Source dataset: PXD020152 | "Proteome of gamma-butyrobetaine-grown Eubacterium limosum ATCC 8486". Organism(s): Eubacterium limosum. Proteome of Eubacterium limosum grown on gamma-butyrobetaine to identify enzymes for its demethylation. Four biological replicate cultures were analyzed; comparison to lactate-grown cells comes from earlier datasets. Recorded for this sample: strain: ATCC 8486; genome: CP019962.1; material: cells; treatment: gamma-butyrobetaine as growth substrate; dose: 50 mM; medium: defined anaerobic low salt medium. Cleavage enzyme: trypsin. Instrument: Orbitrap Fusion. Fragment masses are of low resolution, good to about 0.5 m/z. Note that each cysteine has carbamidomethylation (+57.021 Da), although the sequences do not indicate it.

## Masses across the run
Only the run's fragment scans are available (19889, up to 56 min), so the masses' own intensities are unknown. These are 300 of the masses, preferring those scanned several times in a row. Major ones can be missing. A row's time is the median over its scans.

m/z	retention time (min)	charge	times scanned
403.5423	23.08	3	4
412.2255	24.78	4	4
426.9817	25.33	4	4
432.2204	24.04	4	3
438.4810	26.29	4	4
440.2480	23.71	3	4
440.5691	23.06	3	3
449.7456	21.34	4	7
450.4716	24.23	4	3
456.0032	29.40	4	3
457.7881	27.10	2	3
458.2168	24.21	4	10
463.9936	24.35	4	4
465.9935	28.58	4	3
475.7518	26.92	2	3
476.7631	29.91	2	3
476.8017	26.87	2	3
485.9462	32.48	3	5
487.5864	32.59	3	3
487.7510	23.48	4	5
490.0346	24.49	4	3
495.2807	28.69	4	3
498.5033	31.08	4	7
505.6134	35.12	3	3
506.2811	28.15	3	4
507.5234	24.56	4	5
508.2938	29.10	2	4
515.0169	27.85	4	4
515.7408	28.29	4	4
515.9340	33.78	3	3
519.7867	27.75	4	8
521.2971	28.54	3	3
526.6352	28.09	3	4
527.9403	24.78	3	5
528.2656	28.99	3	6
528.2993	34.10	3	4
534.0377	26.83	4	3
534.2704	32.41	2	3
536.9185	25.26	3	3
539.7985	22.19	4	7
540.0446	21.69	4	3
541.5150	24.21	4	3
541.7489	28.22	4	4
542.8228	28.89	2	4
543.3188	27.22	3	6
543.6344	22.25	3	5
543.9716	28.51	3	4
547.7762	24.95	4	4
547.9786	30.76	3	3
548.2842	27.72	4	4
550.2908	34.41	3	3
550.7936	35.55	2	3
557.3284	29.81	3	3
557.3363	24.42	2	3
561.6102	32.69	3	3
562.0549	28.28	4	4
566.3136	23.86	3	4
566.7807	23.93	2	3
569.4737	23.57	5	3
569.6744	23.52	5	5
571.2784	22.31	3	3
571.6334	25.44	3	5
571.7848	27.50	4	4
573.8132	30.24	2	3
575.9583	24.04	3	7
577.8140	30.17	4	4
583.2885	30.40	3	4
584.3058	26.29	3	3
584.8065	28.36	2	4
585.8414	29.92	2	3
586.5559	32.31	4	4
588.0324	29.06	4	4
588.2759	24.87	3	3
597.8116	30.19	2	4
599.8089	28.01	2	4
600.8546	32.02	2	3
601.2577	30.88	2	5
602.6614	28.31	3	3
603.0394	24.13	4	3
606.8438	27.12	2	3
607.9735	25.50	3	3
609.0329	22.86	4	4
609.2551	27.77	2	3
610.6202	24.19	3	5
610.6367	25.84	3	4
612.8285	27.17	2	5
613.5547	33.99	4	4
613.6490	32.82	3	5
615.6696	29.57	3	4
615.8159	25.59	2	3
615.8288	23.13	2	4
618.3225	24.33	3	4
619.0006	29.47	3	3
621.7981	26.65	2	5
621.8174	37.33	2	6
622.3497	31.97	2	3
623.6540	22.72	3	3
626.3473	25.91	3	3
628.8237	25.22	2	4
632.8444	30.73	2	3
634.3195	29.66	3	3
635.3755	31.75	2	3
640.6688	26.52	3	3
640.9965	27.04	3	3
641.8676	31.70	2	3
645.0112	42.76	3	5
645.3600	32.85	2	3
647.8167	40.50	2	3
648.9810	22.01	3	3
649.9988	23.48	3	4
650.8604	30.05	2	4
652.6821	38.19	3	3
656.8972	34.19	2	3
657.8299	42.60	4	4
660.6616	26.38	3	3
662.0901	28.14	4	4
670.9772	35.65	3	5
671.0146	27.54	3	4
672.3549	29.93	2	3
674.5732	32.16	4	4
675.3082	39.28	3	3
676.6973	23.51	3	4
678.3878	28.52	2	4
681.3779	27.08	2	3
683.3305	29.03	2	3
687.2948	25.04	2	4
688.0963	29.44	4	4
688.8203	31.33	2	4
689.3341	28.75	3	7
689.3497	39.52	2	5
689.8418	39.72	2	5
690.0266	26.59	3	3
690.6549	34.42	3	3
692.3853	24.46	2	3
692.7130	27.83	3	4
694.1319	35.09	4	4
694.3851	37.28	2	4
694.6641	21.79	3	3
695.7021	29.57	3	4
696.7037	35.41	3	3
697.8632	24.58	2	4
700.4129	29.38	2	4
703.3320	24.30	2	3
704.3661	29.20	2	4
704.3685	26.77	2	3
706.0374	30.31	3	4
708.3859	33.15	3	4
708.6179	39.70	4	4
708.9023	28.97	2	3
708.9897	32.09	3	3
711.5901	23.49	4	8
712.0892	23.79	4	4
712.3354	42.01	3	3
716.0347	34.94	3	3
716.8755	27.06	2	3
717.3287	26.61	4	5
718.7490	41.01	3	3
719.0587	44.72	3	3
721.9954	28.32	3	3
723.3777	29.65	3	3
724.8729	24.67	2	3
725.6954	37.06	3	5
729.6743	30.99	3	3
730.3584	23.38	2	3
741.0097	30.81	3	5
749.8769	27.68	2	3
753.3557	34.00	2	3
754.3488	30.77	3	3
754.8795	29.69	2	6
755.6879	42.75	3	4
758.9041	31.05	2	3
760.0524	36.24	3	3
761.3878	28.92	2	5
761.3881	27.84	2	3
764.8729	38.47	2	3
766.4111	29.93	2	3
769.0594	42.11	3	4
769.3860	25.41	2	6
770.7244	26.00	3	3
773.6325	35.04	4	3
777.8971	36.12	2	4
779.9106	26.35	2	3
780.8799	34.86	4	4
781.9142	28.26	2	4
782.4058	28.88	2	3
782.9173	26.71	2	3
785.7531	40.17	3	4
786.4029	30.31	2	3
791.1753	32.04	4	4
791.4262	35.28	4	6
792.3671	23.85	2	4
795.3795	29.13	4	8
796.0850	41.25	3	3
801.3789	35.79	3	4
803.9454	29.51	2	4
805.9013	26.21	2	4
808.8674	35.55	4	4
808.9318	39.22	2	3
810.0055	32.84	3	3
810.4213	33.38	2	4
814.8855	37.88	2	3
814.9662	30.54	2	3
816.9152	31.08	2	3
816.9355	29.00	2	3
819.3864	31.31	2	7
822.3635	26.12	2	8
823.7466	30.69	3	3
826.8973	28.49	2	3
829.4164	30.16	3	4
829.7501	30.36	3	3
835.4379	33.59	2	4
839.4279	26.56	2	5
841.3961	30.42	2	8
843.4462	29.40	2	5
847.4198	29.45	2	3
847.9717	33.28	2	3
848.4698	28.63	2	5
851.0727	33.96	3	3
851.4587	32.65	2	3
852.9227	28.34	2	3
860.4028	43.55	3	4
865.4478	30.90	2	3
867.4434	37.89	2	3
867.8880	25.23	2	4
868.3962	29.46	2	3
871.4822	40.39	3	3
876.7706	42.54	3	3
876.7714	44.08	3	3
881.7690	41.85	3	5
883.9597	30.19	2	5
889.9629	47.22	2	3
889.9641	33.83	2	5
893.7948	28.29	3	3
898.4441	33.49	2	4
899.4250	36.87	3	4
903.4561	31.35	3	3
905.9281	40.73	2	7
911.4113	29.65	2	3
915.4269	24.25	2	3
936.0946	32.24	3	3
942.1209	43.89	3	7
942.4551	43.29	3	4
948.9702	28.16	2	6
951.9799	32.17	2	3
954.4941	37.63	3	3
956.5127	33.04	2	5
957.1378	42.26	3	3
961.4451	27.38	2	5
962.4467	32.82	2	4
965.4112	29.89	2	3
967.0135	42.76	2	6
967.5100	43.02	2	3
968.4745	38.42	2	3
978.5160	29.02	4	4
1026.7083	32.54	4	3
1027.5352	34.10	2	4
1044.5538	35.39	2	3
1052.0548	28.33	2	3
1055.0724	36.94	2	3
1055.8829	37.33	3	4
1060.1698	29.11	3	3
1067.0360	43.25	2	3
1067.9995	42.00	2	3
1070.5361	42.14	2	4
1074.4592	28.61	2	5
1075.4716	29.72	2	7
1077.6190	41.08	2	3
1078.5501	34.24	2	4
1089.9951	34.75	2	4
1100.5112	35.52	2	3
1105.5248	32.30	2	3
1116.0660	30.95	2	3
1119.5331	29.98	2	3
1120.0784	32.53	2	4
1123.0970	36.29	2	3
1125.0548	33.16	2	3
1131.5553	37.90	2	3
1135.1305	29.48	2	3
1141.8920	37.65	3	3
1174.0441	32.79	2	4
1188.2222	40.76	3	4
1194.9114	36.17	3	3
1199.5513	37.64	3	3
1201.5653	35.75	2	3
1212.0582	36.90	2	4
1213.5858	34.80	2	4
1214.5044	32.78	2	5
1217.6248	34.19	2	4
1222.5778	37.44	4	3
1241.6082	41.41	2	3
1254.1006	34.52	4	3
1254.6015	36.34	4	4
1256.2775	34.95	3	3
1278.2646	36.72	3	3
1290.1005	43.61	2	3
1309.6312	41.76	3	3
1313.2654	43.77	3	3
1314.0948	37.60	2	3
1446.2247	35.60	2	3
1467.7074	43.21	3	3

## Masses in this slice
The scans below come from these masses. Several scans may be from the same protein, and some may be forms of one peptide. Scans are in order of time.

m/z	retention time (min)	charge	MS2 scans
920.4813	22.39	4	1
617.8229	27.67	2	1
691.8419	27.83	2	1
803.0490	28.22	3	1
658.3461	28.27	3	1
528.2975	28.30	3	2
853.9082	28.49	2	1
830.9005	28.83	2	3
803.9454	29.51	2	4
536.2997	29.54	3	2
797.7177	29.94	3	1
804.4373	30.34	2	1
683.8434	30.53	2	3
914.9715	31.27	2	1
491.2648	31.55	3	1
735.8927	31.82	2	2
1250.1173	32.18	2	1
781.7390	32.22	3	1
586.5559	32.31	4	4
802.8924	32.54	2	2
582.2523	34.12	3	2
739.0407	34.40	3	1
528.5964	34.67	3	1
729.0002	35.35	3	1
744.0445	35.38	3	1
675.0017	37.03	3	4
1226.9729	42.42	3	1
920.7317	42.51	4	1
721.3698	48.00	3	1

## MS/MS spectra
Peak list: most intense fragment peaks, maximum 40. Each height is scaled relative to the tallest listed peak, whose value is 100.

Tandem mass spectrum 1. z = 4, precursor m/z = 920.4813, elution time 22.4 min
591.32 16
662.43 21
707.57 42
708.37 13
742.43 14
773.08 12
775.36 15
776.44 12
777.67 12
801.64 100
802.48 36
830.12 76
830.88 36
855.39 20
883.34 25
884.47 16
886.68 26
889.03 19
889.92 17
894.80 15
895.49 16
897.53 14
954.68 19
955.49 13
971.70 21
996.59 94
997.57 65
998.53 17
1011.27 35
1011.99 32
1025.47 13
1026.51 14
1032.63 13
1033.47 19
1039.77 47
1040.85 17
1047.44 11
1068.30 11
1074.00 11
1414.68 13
Explained peaks: 591.32 y5 | 662.43 y6 | 775.36 y7 | 1032.63 y10 | 707.57 y14 2+ | 773.08 y15 2+ | 801.64 y16 2+ | 830.12 y17 2+ | 886.68 y18 2+ | 971.70 y20 2+ | 883.34 b8 | 996.59 b9 | 954.68 b18 2+ | 1011.27 b19 2+ | 1039.77 b20 2+ | 1068.30 b21 2+ | 884.47 b8 iso1 | 997.57 b9 iso1
Interpretation: VAELIVEEIPN[Deamidated]GACLQLGIGGMPNAVGSLIAESDLK
Assignment confidence: uncertain, 60%
Also possible: none
From: Butyryl-CoA:acetate CoA-transferase (B2M23_20590, A0AAC9QXY4), if the peptide is right

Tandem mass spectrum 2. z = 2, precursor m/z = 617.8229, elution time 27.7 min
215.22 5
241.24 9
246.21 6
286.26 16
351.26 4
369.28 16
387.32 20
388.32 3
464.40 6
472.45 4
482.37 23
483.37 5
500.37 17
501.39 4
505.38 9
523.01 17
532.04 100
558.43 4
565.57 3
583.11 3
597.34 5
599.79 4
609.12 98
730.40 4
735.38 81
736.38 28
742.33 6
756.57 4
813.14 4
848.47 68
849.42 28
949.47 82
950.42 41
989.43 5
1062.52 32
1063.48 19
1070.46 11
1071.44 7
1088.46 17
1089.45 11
Explained peaks: 246.21 y2 | 505.38 y4 | 735.38 y6 | 848.47 y7 | 949.47 y8 | 1062.52 y9 | 532.04 y9 2+ | 286.26 b3 | 387.32 b4 | 500.37 b5 | 730.40 b7 | 989.43 b9 | 1088.46 b10 | 523.01 y9-H2O 2+ | 558.43 y10-H2O 2+ | 369.28 b4-H2O | 482.37 b5-H2O | 597.34 b6-H2O | 1070.46 b10-H2O | 472.45 a5 | 609.12 parent-H2O 2+ | 388.32 b4 iso1 | 501.39 b5 iso1 | 736.38 y6 iso1 | 849.42 y7 iso1 | 950.42 y8 iso1 | 1063.48 y9 iso1 | 1071.44 b10-H2O iso1 | 1089.45 b10 iso1
Interpretation: TALTLDDCVVK
Assignment confidence: secure, 99%
Also possible: none
From: Phosphoenolpyruvate hydrolase family protein (B2M23_05605, A0AAC9QSX3)

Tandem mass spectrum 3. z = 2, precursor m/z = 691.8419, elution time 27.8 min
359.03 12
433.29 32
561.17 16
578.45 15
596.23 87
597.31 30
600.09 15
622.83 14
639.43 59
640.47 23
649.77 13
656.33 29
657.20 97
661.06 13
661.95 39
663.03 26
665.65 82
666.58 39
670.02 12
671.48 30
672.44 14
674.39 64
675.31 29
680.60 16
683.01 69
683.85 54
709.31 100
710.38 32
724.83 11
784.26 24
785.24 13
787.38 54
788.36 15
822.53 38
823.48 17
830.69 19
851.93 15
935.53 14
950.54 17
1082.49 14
Explained peaks: 433.29 y4 | 596.23 y5 | 709.31 y6 | 822.53 y7 | 935.53 y8 | 1082.49 y9 | 561.17 b6 | 674.39 b7 | 787.38 b8 | 950.54 b9 | 656.33 b7-H2O | 683.01 parent-H2O 2+ | 597.31 y5 iso1 | 675.31 b7 iso1 | 710.38 y6 iso1 | 788.36 b8 iso1 | 823.48 y7 iso1
Interpretation: GGADM[Oxidation]LIIYNSGR
Assignment confidence: secure, 99%
Also possible: none
From: Phosphoenolpyruvate hydrolase family protein (B2M23_05605, A0AAC9QSX3)

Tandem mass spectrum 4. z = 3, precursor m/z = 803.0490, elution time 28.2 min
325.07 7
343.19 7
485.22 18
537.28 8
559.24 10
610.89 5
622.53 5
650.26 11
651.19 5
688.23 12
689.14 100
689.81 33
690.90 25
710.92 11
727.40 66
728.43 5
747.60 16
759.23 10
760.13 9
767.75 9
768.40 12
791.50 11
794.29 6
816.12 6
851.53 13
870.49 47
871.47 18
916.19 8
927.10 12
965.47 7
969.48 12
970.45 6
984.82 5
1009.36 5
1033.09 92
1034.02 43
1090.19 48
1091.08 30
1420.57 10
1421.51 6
Explained peaks: 559.24 y5 | 688.23 y6 | 759.23 y7 | 969.48 y9 | 485.22 y9 2+ | 610.89 y12 2+ | 747.60 y14 2+ | 870.49 y16 2+ | 927.10 y17 2+ | 984.82 y18 2+ | 1033.09 y19 2+ | 689.14 y19 3+ | 1090.19 y20 2+ | 727.40 y20 3+ | 343.19 b3 | 768.40 b14 2+ | 325.07 b3-H2O | 537.28 b5-H2O | 650.26 b6-H2O | 1420.57 b13-H2O | 710.92 b13-H2O 2+ | 816.12 b15-H2O 2+ | 851.53 b16-H2O 2+ | 970.45 y9 iso1 | 1421.51 b13-H2O iso1
Interpretation: EVNPDIM[Oxidation]VICHGGPIAEPEDAK
Assignment confidence: secure, 99%
Also possible: none
From: Phosphoenolpyruvate hydrolase family protein (B2M23_05605, A0AAC9QSX3)

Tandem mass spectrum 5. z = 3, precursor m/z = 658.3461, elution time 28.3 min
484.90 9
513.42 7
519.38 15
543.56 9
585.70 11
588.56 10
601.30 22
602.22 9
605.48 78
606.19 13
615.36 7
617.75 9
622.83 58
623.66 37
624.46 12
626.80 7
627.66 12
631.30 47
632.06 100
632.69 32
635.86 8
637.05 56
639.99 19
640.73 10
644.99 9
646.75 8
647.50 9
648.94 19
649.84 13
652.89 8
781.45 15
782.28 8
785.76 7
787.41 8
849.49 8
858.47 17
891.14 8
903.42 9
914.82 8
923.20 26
Explained peaks: 519.38 y5 | 787.41 y7 | 858.47 y8 | 849.49 y17 2+ | 923.20 y18 2+ | 903.42 b9
Interpretation: KM[Oxidation]AEAGADILVAHMGLTTK
Assignment confidence: probable, 90%
Also possible: none
From: Phosphoenolpyruvate hydrolase family protein (B2M23_05605, A0AAC9QSX3)

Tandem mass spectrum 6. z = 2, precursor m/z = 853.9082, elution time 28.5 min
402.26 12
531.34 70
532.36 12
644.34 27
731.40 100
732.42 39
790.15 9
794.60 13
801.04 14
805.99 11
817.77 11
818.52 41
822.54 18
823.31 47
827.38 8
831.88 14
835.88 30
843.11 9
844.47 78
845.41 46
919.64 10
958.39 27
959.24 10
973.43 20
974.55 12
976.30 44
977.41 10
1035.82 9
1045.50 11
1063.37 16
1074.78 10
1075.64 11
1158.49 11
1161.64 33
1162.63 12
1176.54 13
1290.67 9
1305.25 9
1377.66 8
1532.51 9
Explained peaks: 402.26 y3 | 531.34 y4 | 644.34 y5 | 731.40 y6 | 844.47 y7 | 973.43 y8 | 1161.64 y10 | 1290.67 y11 | 1377.66 y12 | 818.52 y14 2+ | 976.30 b9 | 1063.37 b10 | 1176.54 b11 | 827.38 y7-NH3 | 958.39 b9-H2O | 1045.50 b10-H2O | 1158.49 b11-H2O | 532.36 y4 iso1 | 732.42 y6 iso1 | 959.24 b9-H2O iso1 | 974.55 y8 iso1 | 977.41 b9 iso1 | 1162.63 y10 iso1
Interpretation: AEESESTEISIENIR
Assignment confidence: secure, 99%
Also possible: none
From: Dna2/Cas4 domain-containing protein (B2M23_03905, A0AAC9W248)

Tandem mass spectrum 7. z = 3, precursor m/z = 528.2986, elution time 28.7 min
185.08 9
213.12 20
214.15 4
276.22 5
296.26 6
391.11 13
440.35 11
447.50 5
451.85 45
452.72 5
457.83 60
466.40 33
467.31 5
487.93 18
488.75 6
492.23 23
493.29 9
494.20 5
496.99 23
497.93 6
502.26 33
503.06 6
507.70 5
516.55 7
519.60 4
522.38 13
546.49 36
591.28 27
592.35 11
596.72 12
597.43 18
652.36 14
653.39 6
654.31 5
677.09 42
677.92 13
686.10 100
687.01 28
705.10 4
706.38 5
Explained peaks: 276.22 y2 | 391.11 y3 | 492.23 y4 | 591.28 y5 | 296.26 y5 2+ | 466.40 y9 2+ | 686.10 y13 2+ | 213.12 b2 | 652.36 b6 | 496.99 b10 2+ | 546.49 b11 2+ | 596.72 b12 2+ | 705.10 b14 2+ | 487.93 b10-H2O 2+ | 185.08 a2 | 522.38 parent-H2O 3+ | 493.29 y4 iso1 | 592.35 y5 iso1 | 653.39 b6 iso1
Interpretation: IVPTLQPGSVVTDTR
Assignment confidence: probable, 90%
Also possible: none
From: Butyryl-CoA:acetate CoA-transferase (B2M23_20590, A0AAC9QXY4)

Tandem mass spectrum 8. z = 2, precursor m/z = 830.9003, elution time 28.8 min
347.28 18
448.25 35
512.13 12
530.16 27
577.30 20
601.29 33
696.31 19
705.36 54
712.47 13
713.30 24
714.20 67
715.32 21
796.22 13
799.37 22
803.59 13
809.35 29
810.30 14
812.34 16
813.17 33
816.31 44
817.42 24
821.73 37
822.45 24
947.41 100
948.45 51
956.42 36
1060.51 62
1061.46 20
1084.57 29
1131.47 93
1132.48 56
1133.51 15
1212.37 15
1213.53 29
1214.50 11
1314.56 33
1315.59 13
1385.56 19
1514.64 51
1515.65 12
Explained peaks: -
Interpretation: not identified

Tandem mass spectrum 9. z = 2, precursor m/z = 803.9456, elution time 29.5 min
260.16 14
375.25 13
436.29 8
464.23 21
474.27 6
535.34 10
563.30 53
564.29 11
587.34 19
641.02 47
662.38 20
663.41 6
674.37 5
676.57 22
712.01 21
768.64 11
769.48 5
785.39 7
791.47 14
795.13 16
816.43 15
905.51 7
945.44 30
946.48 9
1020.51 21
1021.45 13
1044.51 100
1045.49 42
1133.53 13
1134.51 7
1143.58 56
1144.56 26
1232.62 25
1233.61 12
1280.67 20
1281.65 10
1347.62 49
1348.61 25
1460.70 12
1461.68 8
Explained peaks: 260.16 y2 | 375.25 y3 | 474.27 y4 | 587.34 y5 | 816.43 y7 | 945.44 y8 | 1044.51 y9 | 1143.58 y10 | 1280.67 y11 | 641.02 y11 2+ | 676.57 y12 2+ | 712.01 y13 2+ | 768.64 y14 2+ | 464.23 b5 | 563.30 b6 | 662.38 b7 | 791.47 b8 | 905.51 b9 | 1020.51 b10 | 1133.53 b11 | 1232.62 b12 | 1347.62 b13 | 674.37 b13 2+ | 1460.70 b14 | 436.29 a5 | 535.34 a6 | 795.13 parent-H2O 2+ | 564.29 b6 iso1 | 663.41 b7 iso1 | 946.48 y8 iso1 | 1021.45 b10 iso1 | 1045.49 y9 iso1 | 1134.51 b11 iso1 | 1144.56 y10 iso1 | 1233.61 b12 iso1 | 1281.65 y11 iso1 | 1348.61 b13 iso1 | 1461.68 b14 iso1
Interpretation: ALAAHVVENDLVDLK
Assignment confidence: secure, 99%
Also possible: none
From: Butyryl-CoA:acetate CoA-transferase (B2M23_20590, A0AAC9QXY4)

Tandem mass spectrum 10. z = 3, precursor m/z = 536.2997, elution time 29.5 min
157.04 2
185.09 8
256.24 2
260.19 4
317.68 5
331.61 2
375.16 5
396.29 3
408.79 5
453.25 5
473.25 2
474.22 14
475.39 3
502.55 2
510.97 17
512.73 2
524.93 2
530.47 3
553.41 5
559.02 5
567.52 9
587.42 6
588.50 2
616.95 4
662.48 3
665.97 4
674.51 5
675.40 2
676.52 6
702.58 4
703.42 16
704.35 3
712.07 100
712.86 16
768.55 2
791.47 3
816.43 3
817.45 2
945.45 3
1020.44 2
The same neutral mass as scan 9, in a different charge state and at about the same time. The peaks in common include that scan's y2, y3, y4, y5, y7, y8, y12 2+ and y13 2+.
Explained peaks: 260.19 y2 | 375.16 y3 | 474.22 y4 | 587.42 y5 | 816.43 y7 | 408.79 y7 2+ | 945.45 y8 | 473.25 y8 2+ | 676.52 y12 2+ | 712.07 y13 2+ | 185.09 b2 | 256.24 b3 | 662.48 b7 | 331.61 b7 2+ | 791.47 b8 | 396.29 b8 2+ | 453.25 b9 2+ | 1020.44 b10 | 510.97 b10 2+ | 567.52 b11 2+ | 616.95 b12 2+ | 674.51 b13 2+ | 157.04 a2 | 475.39 y4 iso1 | 588.50 y5 iso1 | 817.45 y7 iso1
Interpretation: ALAAHVVENDLVDLK
Assignment confidence: secure, 99%
Also possible: none
From: Butyryl-CoA:acetate CoA-transferase (B2M23_20590, A0AAC9QXY4)

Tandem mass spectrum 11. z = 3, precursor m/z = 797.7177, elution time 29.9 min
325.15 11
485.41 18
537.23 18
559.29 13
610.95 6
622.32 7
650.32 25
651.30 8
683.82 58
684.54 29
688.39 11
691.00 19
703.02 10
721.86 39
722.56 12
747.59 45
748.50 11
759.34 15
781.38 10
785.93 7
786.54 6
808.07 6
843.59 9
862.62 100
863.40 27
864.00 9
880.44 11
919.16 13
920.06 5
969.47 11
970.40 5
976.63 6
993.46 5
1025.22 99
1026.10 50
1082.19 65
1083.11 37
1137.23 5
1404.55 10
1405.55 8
Compared with scan 4, this peptide measures about 15.99 Da lighter. Recurring here: scan 4's y5, y6, y7, y9, y9 2+, y12 2+ and y14 2+. Shifted by that mass, divided by the ion's charge: that scan's y16 2+ to 862.62, y17 2+ to 919.16, y18 2+ to 976.63, y19 2+ to 1025.22, y20 2+ to 1082.19.
Explained peaks: 559.29 y5 | 688.39 y6 | 759.34 y7 | 969.47 y9 | 485.41 y9 2+ | 610.95 y12 2+ | 691.00 y13 2+ | 747.59 y14 2+ | 862.62 y16 2+ | 919.16 y17 2+ | 976.63 y18 2+ | 1025.22 y19 2+ | 1082.19 y20 2+ | 721.86 y20 3+ | 325.15 b3-H2O | 537.23 b5-H2O | 650.32 b6-H2O | 781.38 b7-H2O | 880.44 b8-H2O | 993.46 b9-H2O | 1404.55 b13-H2O | 703.02 b13-H2O 2+ | 808.07 b15-H2O 2+ | 843.59 b16-H2O 2+ | 683.82 b12 2+ or y19 3+ | 970.40 y9 iso1 | 1405.55 b13-H2O iso1
Interpretation: EVNPDIMVICHGGPIAEPEDAK
Assignment confidence: secure, 99%
Also possible: none
From: Phosphoenolpyruvate hydrolase family protein (B2M23_05605, A0AAC9QSX3)

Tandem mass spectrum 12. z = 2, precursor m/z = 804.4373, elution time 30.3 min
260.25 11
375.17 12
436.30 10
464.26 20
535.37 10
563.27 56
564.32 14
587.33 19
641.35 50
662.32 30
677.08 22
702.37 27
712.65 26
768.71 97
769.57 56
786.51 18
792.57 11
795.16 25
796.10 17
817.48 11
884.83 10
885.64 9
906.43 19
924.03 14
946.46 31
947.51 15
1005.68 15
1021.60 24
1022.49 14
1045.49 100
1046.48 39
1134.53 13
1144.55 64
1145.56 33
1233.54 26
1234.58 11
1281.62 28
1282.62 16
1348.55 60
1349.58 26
Compared with scan 10, this peptide measures about 0.98 Da heavier. The peaks in common include scan 10's b7, y2, y3 and y5.
Explained peaks: 260.25 y2 | 375.17 y3 | 587.33 y5 | 702.37 y6 | 817.48 y7 | 946.46 y8 | 1045.49 y9 | 1144.55 y10 | 1281.62 y11 | 641.35 y11 2+ | 677.08 y12 2+ | 712.65 y13 2+ | 768.71 y14 2+ | 464.26 b5 | 563.27 b6 | 662.32 b7 | 906.43 b9 | 1134.53 b11 | 1233.54 b12 | 1348.55 b13 | 436.30 a5 | 535.37 a6 | 564.32 b6 iso1 | 947.51 y8 iso1 | 1046.48 y9 iso1 | 1145.56 y10 iso1 | 1234.58 b12 iso1 | 1282.62 y11 iso1 | 1349.58 b13 iso1
Interpretation: ALAAHVVEN[Deamidated]DLVDLK
Assignment confidence: secure, 99%
Also possible: none
From: Butyryl-CoA:acetate CoA-transferase (B2M23_20590, A0AAC9QXY4)

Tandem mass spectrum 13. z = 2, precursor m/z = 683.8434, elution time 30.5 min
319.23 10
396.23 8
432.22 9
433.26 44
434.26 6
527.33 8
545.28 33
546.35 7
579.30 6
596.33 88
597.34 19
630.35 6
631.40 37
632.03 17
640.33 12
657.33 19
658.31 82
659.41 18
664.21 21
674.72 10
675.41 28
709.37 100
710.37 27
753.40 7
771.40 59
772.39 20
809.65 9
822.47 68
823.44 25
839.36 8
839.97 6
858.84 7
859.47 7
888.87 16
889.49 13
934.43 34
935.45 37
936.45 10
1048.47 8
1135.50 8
Against scan 3, this peptide measures about 16.00 Da lighter. Shared peaks include scan 3's y4, y5, y6, y7 and y8. Moved by the same mass: scan 3's b6 to 545.28, b7 to 658.31, b8 to 771.40, b9 to 934.43.
Explained peaks: 319.23 y3 | 433.26 y4 | 596.33 y5 | 709.37 y6 | 822.47 y7 | 935.45 y8 | 432.22 b5 | 545.28 b6 | 658.31 b7 | 771.40 b8 | 934.43 b9 | 1048.47 b10 | 1135.50 b11 | 579.30 y5-NH3 | 527.33 b6-H2O | 640.33 b7-H2O | 753.40 b8-H2O | 630.35 a7 | 674.72 parent-H2O 2+ | 434.26 y4 iso1 | 546.35 b6 iso1 | 597.34 y5 iso1 | 659.41 b7 iso1 | 710.37 y6 iso1 | 772.39 b8 iso1 | 823.44 y7 iso1 | 936.45 y8 iso1
Interpretation: GGADMLIIYNSGR
Assignment confidence: secure, 99%
Also possible: none
From: Phosphoenolpyruvate hydrolase family protein (B2M23_05605, A0AAC9QSX3)

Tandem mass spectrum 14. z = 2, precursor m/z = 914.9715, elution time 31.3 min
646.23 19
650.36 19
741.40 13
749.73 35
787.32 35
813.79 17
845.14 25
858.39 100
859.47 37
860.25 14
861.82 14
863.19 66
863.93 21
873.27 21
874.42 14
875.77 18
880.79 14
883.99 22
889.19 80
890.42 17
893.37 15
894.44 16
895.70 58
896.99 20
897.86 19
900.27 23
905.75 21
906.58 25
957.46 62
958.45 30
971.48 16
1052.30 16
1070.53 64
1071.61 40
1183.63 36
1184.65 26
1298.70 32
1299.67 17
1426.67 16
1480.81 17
Explained peaks: 650.36 y6 | 787.32 y7 | 858.39 y8 | 957.46 y9 | 1070.53 y10 | 1183.63 y11 | 1298.70 y12 | 1426.67 y14 | 749.73 y15 2+ | 813.79 y16 2+ | 646.23 b7 | 971.48 b10 | 1480.81 b15 or y15-NH3 | 905.75 parent-H2O 2+ | 859.47 y8 iso1 | 958.45 y9 iso1 | 1071.61 y10 iso1 | 1184.65 y11 iso1 | 1299.67 y12 iso1
Interpretation: MAEAGADILVAHMGLTTK
Assignment confidence: secure, 99%
Also possible: none
From: Phosphoenolpyruvate hydrolase family protein (B2M23_05605, A0AAC9QSX3)

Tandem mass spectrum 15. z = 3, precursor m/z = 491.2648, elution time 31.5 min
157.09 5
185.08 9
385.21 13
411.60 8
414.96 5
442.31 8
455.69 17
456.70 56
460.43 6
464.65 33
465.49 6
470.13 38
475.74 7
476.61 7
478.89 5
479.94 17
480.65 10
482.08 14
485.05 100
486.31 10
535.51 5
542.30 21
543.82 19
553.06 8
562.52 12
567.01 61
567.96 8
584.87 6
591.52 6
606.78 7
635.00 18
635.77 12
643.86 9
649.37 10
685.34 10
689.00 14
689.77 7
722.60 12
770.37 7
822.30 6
Explained peaks: 385.21 y3 | 486.31 y4 | 649.37 y5 | 442.31 y7 2+ | 643.86 y11 2+ | 185.08 b2 | 822.30 b8 | 411.60 b8 2+ | 543.82 b10 2+ | 635.00 y11-H2O 2+ | 485.05 parent-H2O 3+
Interpretation: AIAQGFAYYTPIR via the M+1 peak
Assignment confidence: secure, 99%
Also possible: none
From: Butyryl-CoA:acetate CoA-transferase (B2M23_20590, A0AAC9QXY4)

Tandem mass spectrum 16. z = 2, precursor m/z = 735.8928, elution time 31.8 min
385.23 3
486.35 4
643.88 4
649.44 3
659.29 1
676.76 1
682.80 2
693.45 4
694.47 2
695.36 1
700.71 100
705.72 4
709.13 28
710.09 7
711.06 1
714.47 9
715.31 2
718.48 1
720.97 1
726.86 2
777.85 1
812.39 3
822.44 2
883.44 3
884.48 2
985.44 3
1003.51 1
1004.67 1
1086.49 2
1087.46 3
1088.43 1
Explained peaks: 385.23 y3 | 486.35 y4 | 649.44 y5 | 812.39 y6 | 883.44 y7 | 1087.46 y9 | 643.88 y11 2+ | 700.71 y12 2+ | 659.29 b7 | 985.44 b9 | 1086.49 b10 | 726.86 parent-H2O 2+ | 884.48 y7 iso1 | 1088.43 y9 iso1
Interpretation: AIAQGFAYYTPIR
Assignment confidence: secure, 99%
Also possible: none
From: Butyryl-CoA:acetate CoA-transferase (B2M23_20590, A0AAC9QXY4)

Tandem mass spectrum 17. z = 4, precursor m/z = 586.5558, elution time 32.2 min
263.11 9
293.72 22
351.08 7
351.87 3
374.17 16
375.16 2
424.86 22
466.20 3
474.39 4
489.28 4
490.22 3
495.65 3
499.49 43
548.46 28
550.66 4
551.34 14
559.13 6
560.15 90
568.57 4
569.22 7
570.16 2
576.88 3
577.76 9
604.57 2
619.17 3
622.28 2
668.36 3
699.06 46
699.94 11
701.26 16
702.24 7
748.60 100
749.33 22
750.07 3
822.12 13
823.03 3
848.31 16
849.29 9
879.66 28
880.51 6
Explained peaks: 374.17 y3 | 489.28 y4 | 293.72 y5 2+ | 701.26 y6 | 351.08 y6 2+ | 848.31 y7 | 424.86 y7 2+ | 474.39 y8 2+ | 604.57 y10 2+ | 466.20 b4 | 699.06 b12 2+ | 748.60 b13 2+ | 499.49 b13 3+ | 822.12 b14 2+ | 548.46 b14 3+ | 879.66 b15 2+ | 551.34 a5 | 560.15 b10-H2O 2+ or b10-NH3 2+ | 375.16 y3 iso1 | 702.24 y6 iso1 | 849.29 y7 iso1
Interpretation: KAHELELLTTPYVFDPDQAR
Assignment confidence: probable, 90%
Also possible: none
From: Phosphoenolpyruvate hydrolase family protein (B2M23_05605, A0AAC9QSX3)

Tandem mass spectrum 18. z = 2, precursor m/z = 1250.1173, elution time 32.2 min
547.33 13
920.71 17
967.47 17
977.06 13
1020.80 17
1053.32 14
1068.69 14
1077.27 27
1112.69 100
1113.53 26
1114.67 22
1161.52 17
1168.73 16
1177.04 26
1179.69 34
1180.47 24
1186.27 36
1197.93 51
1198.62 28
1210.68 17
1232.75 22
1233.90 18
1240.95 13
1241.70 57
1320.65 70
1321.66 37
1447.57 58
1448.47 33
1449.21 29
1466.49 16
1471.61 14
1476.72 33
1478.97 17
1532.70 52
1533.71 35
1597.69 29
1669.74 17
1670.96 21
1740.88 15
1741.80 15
Explained peaks: 547.33 y5 | 1320.65 y11 | 1532.70 y13 | 1669.74 y14 | 1740.88 y15 | 1020.80 y18 2+ | 967.47 b9 | 1179.69 b11 | 1597.69 b14 | 977.06 b17 2+ | 1177.04 b21 2+ | 1161.52 b11-H2O | 920.71 y16 2+ or b16 2+ | 1077.27 y19 2+ or b19 2+ | 1112.69 y20 2+ or b20 2+ | 1240.95 parent-H2O 2+ | 1321.66 y11 iso1 | 1533.71 y13 iso1 | 1741.80 y15 iso1
Interpretation: CDAIISVAHPDFRDELIAEAEK
Assignment confidence: secure, 99%
Also possible: none
From: Butyryl-CoA:acetate CoA-transferase (B2M23_20590, A0AAC9QXY4)

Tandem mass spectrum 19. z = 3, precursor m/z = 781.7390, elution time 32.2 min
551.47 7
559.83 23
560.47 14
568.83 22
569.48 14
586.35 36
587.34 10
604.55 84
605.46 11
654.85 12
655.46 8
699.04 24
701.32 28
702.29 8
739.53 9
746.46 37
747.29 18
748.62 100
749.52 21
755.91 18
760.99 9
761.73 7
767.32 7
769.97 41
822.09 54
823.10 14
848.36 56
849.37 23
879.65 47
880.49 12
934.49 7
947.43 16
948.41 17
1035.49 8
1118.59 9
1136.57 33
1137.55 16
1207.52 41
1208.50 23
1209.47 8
Same neutral mass as scan 17, at another charge and at about the same time. Shared peaks include that scan's b12 2+, b13 2+, b14 2+, b15 2+, y6, y7 and y10 2+.
Explained peaks: 586.35 y5 | 701.32 y6 | 848.36 y7 | 947.43 y8 | 1207.52 y10 | 604.55 y10 2+ | 654.85 y11 2+ | 761.73 y13 2+ | 934.49 b8 | 1035.49 b9 | 1136.57 b10 | 568.83 b10 2+ | 699.04 b12 2+ | 748.62 b13 2+ | 822.09 b14 2+ | 879.65 b15 2+ | 1118.59 b10-H2O | 559.83 b10-H2O 2+ | 739.53 b13-H2O 2+ | 587.34 y5 iso1 | 702.29 y6 iso1 | 849.37 y7 iso1 | 1137.55 b10 iso1 | 1208.50 y10 iso1
Interpretation: KAHELELLTTPYVFDPDQAR
Assignment confidence: probable, 90%
Also possible: none
From: Phosphoenolpyruvate hydrolase family protein (B2M23_05605, A0AAC9QSX3)

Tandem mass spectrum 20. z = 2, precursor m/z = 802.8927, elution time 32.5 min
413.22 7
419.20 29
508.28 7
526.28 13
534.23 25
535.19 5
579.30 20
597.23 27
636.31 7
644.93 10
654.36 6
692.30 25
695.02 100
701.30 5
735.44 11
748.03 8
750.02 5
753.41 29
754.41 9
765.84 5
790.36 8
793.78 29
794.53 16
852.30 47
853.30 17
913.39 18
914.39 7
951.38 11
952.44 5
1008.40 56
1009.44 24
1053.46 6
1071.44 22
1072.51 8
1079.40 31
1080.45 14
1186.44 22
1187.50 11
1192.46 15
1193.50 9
Explained peaks: 419.20 y3 | 534.23 y4 | 692.30 y6 | 852.30 y7 | 951.38 y8 | 1008.40 y9 | 1079.40 y10 | 1192.46 y11 | 695.02 y13 2+ | 413.22 b4 | 526.28 b5 | 597.23 b6 | 654.36 b7 | 753.41 b8 | 913.39 b9 | 1071.44 b11 | 1186.44 b12 | 508.28 b5-H2O | 579.30 b6-H2O | 636.31 b7-H2O | 735.44 b8-H2O | 1053.46 b11-H2O | 793.78 parent-H2O 2+ | 535.19 y4 iso1 | 754.41 b8 iso1 | 853.30 y7 iso1 | 914.39 b9 iso1 | 1009.44 y9 iso1 | 1072.51 b11 iso1 | 1080.45 y10 iso1 | 1187.50 b12 iso1 | 1193.50 y11 iso1
Interpretation: DTPVLAGVCGTDPFR
Assignment confidence: secure, 99%
Also possible: none
From: Phosphoenolpyruvate hydrolase family protein (B2M23_05605, A0AAC9QSX3)

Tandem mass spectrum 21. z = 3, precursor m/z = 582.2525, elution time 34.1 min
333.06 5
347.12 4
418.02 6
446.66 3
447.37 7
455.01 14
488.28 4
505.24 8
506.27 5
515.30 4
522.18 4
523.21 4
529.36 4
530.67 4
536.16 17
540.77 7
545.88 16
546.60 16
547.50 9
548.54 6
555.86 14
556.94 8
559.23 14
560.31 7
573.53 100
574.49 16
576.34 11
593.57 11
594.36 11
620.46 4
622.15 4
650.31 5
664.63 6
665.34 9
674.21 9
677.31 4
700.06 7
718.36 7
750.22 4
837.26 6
Explained peaks: 347.12 y3 | 505.24 y5 | 665.34 y6 | 455.01 y8 2+ | 536.16 y9 2+ | 593.57 y10 2+ | 650.31 y11 2+ | 559.23 b5 | 674.21 b6 | 837.26 b7 | 540.77 b9 2+ | 750.22 b13 2+ | 576.34 parent-H2O 3+
Interpretation: SGDWLDYGWCSATAR
Assignment confidence: secure, 99%
Also possible: none
From: Butyryl-CoA:acetate CoA-transferase (B2M23_20590, A0AAC9QXY4)

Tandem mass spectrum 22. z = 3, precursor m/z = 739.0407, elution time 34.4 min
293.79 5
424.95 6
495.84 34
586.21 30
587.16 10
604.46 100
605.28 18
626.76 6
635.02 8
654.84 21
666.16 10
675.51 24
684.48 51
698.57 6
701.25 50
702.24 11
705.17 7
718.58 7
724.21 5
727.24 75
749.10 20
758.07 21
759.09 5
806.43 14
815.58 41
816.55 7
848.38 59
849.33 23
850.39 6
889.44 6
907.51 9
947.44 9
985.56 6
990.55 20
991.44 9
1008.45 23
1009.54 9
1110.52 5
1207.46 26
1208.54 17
Against scan 17, the neutral mass is about 128.09 Da lighter. Shared peaks include that scan's y5 2+, y6, y7, y7 2+ and y10 2+. Shifted by that mass, divided by the ion's charge: scan 17's b12 2+ to 635.02 (b11 2+ here), b13 2+ to 684.48 (b12 2+ here), b14 2+ to 758.07 (b13 2+ here), b15 2+ to 815.58 (b14 2+ here).
Explained peaks: 586.21 y5 | 293.79 y5 2+ | 701.25 y6 | 848.38 y7 | 424.95 y7 2+ | 947.44 y8 | 1110.52 y9 | 1207.46 y10 | 604.46 y10 2+ | 654.84 y11 2+ | 705.17 y12 2+ | 806.43 b7 | 907.51 b8 | 1008.45 b9 | 635.02 b11 2+ | 684.48 b12 2+ | 758.07 b13 2+ | 815.58 b14 2+ | 985.56 b17 2+ | 889.44 b8-H2O | 990.55 b9-H2O | 495.84 b9-H2O 2+ | 675.51 b12-H2O 2+ | 749.10 b13-H2O 2+ | 587.16 y5 iso1 | 702.24 y6 iso1 | 849.33 y7 iso1 | 991.44 b9-H2O iso1 | 1009.54 b9 iso1 | 1208.54 y10 iso1
Interpretation: AHELELLTTPYVFDPDQAR
Assignment confidence: secure, 99%
Also possible: none
From: Phosphoenolpyruvate hydrolase family protein (B2M23_05605, A0AAC9QSX3)

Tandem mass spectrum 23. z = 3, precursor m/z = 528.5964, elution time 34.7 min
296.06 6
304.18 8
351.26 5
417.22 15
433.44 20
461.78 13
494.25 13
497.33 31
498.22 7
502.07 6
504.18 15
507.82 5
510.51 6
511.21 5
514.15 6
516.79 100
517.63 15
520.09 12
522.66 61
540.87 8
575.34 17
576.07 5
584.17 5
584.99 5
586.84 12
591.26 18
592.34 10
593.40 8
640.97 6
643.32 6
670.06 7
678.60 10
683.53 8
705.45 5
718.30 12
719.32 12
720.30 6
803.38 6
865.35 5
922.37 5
Explained peaks: 304.18 y2 | 417.22 y3 | 504.18 y4 | 591.26 y5 | 678.60 y13 2+ | 514.15 b5 | 718.30 b7 | 865.35 b8 | 922.37 b9 | 461.78 b9 2+ | 497.33 b10 2+ | 540.87 b11 2+ | 705.45 b14 2+ | 575.34 b12-H2O 2+ | 433.44 b8 2+ or y8 2+ | 522.66 parent-H2O 3+
Interpretation: IDGIDGFFGASSIER
Assignment confidence: secure, 99%
Also possible: none
From: Phosphoenolpyruvate hydrolase family protein (B2M23_05605, A0AAC9QSX3)

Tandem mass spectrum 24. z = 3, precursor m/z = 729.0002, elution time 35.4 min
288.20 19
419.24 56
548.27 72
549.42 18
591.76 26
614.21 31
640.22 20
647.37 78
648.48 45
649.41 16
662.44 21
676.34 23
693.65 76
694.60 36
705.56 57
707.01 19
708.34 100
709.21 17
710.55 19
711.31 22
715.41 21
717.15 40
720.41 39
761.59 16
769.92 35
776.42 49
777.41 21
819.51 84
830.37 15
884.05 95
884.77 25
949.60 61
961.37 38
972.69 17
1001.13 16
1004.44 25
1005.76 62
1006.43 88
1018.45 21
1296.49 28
Explained peaks: 288.20 y2 | 419.24 y3 | 548.27 y4 | 647.37 y5 | 776.42 y6 | 1004.44 y8 | 614.21 b5 | 715.41 b6 | 830.37 b7 | 961.37 b8 | 1018.45 b9 | 1296.49 b11 | 705.56 b12 2+ | 769.92 b13 2+ | 819.51 b14 2+ | 884.05 b15 2+ | 949.60 b16 2+ | 1006.43 b17 2+ | 640.22 b11-H2O 2+ or b11-NH3 2+ | 549.42 y4 iso1 | 777.41 y6 iso1
Interpretation: QNLEETDMGYDLEVEMIR
Assignment confidence: secure, 99%
Also possible: none
From: Phosphoenolpyruvate hydrolase family protein (B2M23_05605, A0AAC9QSX3)

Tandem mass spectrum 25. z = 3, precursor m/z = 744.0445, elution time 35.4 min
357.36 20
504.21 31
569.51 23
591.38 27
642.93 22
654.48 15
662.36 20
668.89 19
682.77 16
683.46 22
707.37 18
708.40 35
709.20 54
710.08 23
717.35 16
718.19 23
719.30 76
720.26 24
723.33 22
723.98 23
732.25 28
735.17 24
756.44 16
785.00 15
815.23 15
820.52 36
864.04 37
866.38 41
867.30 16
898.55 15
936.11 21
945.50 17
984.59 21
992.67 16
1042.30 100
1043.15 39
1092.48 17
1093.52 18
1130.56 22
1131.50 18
Compared with scan 23, the neutral mass is about 646.34 Da heavier. Shared peaks include that scan's y4 and y5. Shifted by that mass, divided by the ion's charge: scan 23's b9 2+ to 785.00 (b14 2+ here), b10 2+ to 820.52 (b15 2+ here), b11 2+ to 864.04 (b16 2+ here).
Explained peaks: 504.21 y4 | 591.38 y5 | 662.36 y6 | 719.30 y7 | 866.38 y8 | 984.59 y18 2+ | 682.77 b12 2+ | 756.44 b13 2+ | 785.00 b14 2+ | 820.52 b15 2+ | 864.04 b16 2+ | 898.55 b17-H2O 2+ | 720.26 y7 iso1 | 867.30 y8 iso1
Interpretation: YVIDRIDGIDGFFGASSIER
Assignment confidence: probable, 90%
Also possible: none
From: Phosphoenolpyruvate hydrolase family protein (B2M23_05605, A0AAC9QSX3)

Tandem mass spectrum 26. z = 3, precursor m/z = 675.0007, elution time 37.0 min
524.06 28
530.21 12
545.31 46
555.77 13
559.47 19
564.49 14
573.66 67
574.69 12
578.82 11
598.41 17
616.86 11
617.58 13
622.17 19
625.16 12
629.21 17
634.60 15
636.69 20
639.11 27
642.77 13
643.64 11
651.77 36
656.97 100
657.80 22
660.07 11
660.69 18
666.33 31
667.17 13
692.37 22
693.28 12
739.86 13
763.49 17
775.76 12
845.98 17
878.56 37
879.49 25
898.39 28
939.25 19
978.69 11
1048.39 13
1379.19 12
Explained peaks: 545.31 y5 | 692.37 y6 | 763.49 y7 | 878.56 y8 | 898.39 y16 2+ | 524.06 b9 2+ | 573.66 b10 2+ | 666.33 b12 2+ | 739.86 b13 2+ | 939.25 b17 2+ | 564.49 b10-H2O 2+ | 636.69 y11 2+ or y17 3+ | 693.28 y6 iso1 | 879.49 y8 iso1
Interpretation: DLGVHTEMYVDAFVDIAK
Assignment confidence: probable, 90%
Also possible: none
From: Butyryl-CoA:acetate CoA-transferase (B2M23_20590, A0AAC9QXY4)

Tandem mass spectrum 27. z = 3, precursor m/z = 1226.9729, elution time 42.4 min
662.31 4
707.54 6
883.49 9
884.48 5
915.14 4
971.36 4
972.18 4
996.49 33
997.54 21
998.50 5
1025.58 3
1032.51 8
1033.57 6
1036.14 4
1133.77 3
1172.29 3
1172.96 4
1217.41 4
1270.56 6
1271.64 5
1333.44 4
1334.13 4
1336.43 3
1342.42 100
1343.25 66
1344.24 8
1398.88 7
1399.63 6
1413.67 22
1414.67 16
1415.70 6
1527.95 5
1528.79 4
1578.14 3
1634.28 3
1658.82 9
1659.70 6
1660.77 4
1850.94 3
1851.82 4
Explained peaks: 662.31 y6 | 1032.51 y10 | 1413.67 y14 | 707.54 y14 2+ | 1658.82 y17 | 915.14 y19 2+ | 971.36 y20 2+ | 1172.29 y23 2+ | 1342.42 y27 2+ | 1398.88 y28 2+ | 1527.95 y30 2+ | 1634.28 y32 2+ | 883.49 b8 | 996.49 b9 | 1850.94 b17 | 1133.77 b22 2+ | 884.48 b8 iso1 | 997.54 b9 iso1 | 1033.57 y10 iso1 | 1414.67 y14 iso1 | 1659.70 y17 iso1 | 1851.82 b17 iso1
Interpretation: VAELIVEEIPN[Deamidated]GACLQLGIGGMPNAVGSLIAESDLK
Assignment confidence: favoured, 75%
Also possible: VAELIVEEIPNGACLQ[Deamidated]LGIGGMPNAVGSLIAESDLK (outside chance, 5%)
These differ only in where the modification sits.
From: Butyryl-CoA:acetate CoA-transferase (B2M23_20590, A0AAC9QXY4), if the peptide is right

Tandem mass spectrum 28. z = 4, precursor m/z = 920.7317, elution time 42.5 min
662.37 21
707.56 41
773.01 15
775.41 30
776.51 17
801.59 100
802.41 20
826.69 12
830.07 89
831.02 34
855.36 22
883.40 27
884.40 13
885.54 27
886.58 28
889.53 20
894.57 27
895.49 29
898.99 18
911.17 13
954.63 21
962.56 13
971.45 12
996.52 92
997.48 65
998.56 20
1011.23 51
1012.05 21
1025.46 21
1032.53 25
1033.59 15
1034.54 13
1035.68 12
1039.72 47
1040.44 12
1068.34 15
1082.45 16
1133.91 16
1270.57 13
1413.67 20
Explained peaks: 662.37 y6 | 775.41 y7 | 1032.53 y10 | 1413.67 y14 | 707.56 y14 2+ | 773.01 y15 2+ | 801.59 y16 2+ | 830.07 y17 2+ | 886.58 y18 2+ | 971.45 y20 2+ | 883.40 b8 | 996.52 b9 | 954.63 b18 2+ | 1011.23 b19 2+ | 1039.72 b20 2+ | 1068.34 b21 2+ | 962.56 y20-H2O 2+ | 776.51 y7 iso1 | 884.40 b8 iso1 | 997.48 b9 iso1 | 1033.59 y10 iso1
Interpretation: VAELIVEEIPN[Deamidated]GACLQLGIGGMPNAVGSLIAESDLK via the M+1 peak
Assignment confidence: probable, 85%
Also possible: none
From: Butyryl-CoA:acetate CoA-transferase (B2M23_20590, A0AAC9QXY4)

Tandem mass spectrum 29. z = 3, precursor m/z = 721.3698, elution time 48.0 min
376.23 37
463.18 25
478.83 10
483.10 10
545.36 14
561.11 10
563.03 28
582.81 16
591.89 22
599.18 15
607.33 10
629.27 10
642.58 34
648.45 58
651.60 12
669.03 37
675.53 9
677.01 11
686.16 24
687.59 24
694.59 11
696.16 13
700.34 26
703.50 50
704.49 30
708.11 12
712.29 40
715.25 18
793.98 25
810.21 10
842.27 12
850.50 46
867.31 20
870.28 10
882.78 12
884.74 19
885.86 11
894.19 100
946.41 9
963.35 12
Explained peaks: 376.23 y4 | 463.18 y5 | 810.21 y8 | 867.31 y9 | 591.89 b12 2+ | 648.45 b13 2+ | 677.01 b14 2+ | 712.29 b15 2+ | 793.98 b16 2+ | 850.50 b17 2+ | 894.19 b18 2+ | 963.35 y10-NH3 | 582.81 b12-H2O 2+ | 703.50 b15-H2O 2+
Interpretation: HISGAGGQLDFVLGAYLSN[Deamidated]GGK
Assignment confidence: uncertain, 55%
Also possible: none
From: Butyryl-CoA:acetate CoA-transferase (B2M23_20590, A0AAC9QXY4), if the peptide is right

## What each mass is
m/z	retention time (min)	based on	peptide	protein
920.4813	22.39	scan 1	VAELIVEEIPN[Deamidated]GACLQLGIGGMPNAVGSLIAESDLK (uncertain)	Butyryl-CoA:acetate CoA-transferase (A0AAC9QXY4), if the peptide is right
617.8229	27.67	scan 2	TALTLDDCVVK	Phosphoenolpyruvate hydrolase family protein (A0AAC9QSX3)
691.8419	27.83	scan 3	GGADM[Oxidation]LIIYNSGR	Phosphoenolpyruvate hydrolase family protein (A0AAC9QSX3)
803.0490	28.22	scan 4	EVNPDIM[Oxidation]VICHGGPIAEPEDAK	Phosphoenolpyruvate hydrolase family protein (A0AAC9QSX3)
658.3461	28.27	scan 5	KM[Oxidation]AEAGADILVAHMGLTTK	Phosphoenolpyruvate hydrolase family protein (A0AAC9QSX3)
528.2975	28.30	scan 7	IVPTLQPGSVVTDTR	Butyryl-CoA:acetate CoA-transferase (A0AAC9QXY4)
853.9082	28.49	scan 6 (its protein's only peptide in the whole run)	AEESESTEISIENIR	Dna2/Cas4 domain-containing protein (A0AAC9W248) (rests on one peptide)
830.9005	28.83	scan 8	no label	-
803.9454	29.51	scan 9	ALAAHVVENDLVDLK	Butyryl-CoA:acetate CoA-transferase (A0AAC9QXY4)
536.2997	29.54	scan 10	ALAAHVVENDLVDLK	Butyryl-CoA:acetate CoA-transferase (A0AAC9QXY4)
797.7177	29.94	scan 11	EVNPDIMVICHGGPIAEPEDAK	Phosphoenolpyruvate hydrolase family protein (A0AAC9QSX3)
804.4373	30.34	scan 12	ALAAHVVEN[Deamidated]DLVDLK	Butyryl-CoA:acetate CoA-transferase (A0AAC9QXY4)
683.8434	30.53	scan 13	GGADMLIIYNSGR	Phosphoenolpyruvate hydrolase family protein (A0AAC9QSX3)
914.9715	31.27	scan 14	MAEAGADILVAHMGLTTK	Phosphoenolpyruvate hydrolase family protein (A0AAC9QSX3)
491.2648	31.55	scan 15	AIAQGFAYYTPIR via the M+1 peak	Butyryl-CoA:acetate CoA-transferase (A0AAC9QXY4)
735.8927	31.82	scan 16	AIAQGFAYYTPIR	Butyryl-CoA:acetate CoA-transferase (A0AAC9QXY4)
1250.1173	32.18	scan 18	CDAIISVAHPDFRDELIAEAEK	Butyryl-CoA:acetate CoA-transferase (A0AAC9QXY4)
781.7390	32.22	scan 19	KAHELELLTTPYVFDPDQAR	Phosphoenolpyruvate hydrolase family protein (A0AAC9QSX3)
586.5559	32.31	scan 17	KAHELELLTTPYVFDPDQAR	Phosphoenolpyruvate hydrolase family protein (A0AAC9QSX3)
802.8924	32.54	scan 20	DTPVLAGVCGTDPFR	Phosphoenolpyruvate hydrolase family protein (A0AAC9QSX3)
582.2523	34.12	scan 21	SGDWLDYGWCSATAR	Butyryl-CoA:acetate CoA-transferase (A0AAC9QXY4)
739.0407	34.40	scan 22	AHELELLTTPYVFDPDQAR	Phosphoenolpyruvate hydrolase family protein (A0AAC9QSX3)
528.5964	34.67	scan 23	IDGIDGFFGASSIER	Phosphoenolpyruvate hydrolase family protein (A0AAC9QSX3)
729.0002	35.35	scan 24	QNLEETDMGYDLEVEMIR	Phosphoenolpyruvate hydrolase family protein (A0AAC9QSX3)
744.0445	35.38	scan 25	YVIDRIDGIDGFFGASSIER	Phosphoenolpyruvate hydrolase family protein (A0AAC9QSX3)
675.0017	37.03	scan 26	DLGVHTEMYVDAFVDIAK	Butyryl-CoA:acetate CoA-transferase (A0AAC9QXY4)
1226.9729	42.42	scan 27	VAELIVEEIPN[Deamidated]GACLQLGIGGMPNAVGSLIAESDLK (uncertain)	Butyryl-CoA:acetate CoA-transferase (A0AAC9QXY4), if the peptide is right
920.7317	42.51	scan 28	VAELIVEEIPN[Deamidated]GACLQLGIGGMPNAVGSLIAESDLK via the M+1 peak	Butyryl-CoA:acetate CoA-transferase (A0AAC9QXY4)
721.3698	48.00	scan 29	HISGAGGQLDFVLGAYLSN[Deamidated]GGK (uncertain)	Butyryl-CoA:acetate CoA-transferase (A0AAC9QXY4), if the peptide is right

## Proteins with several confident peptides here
- Scans 2, 3, 4, 5, 11, 13, 14, 17, 19, 20, 22, 23, 24 and 25: 11 peptides of Phosphoenolpyruvate hydrolase family protein (B2M23_05605, A0AAC9QSX3). These scans cover residues 40-52, 87-101, 133-189, 196-206 and 216-257 of its 276 residues.
- Scans 7, 9, 10, 12, 15, 16, 18, 21, 26 and 28: 7 peptides of Butyryl-CoA:acetate CoA-transferase (B2M23_20590, A0AAC9QXY4). These scans cover residues 23-37, 42-56, 92-104, 205-258, 380-394 and 418-439 of its 450 residues. Scans 1, 27 and 29 may belong here too.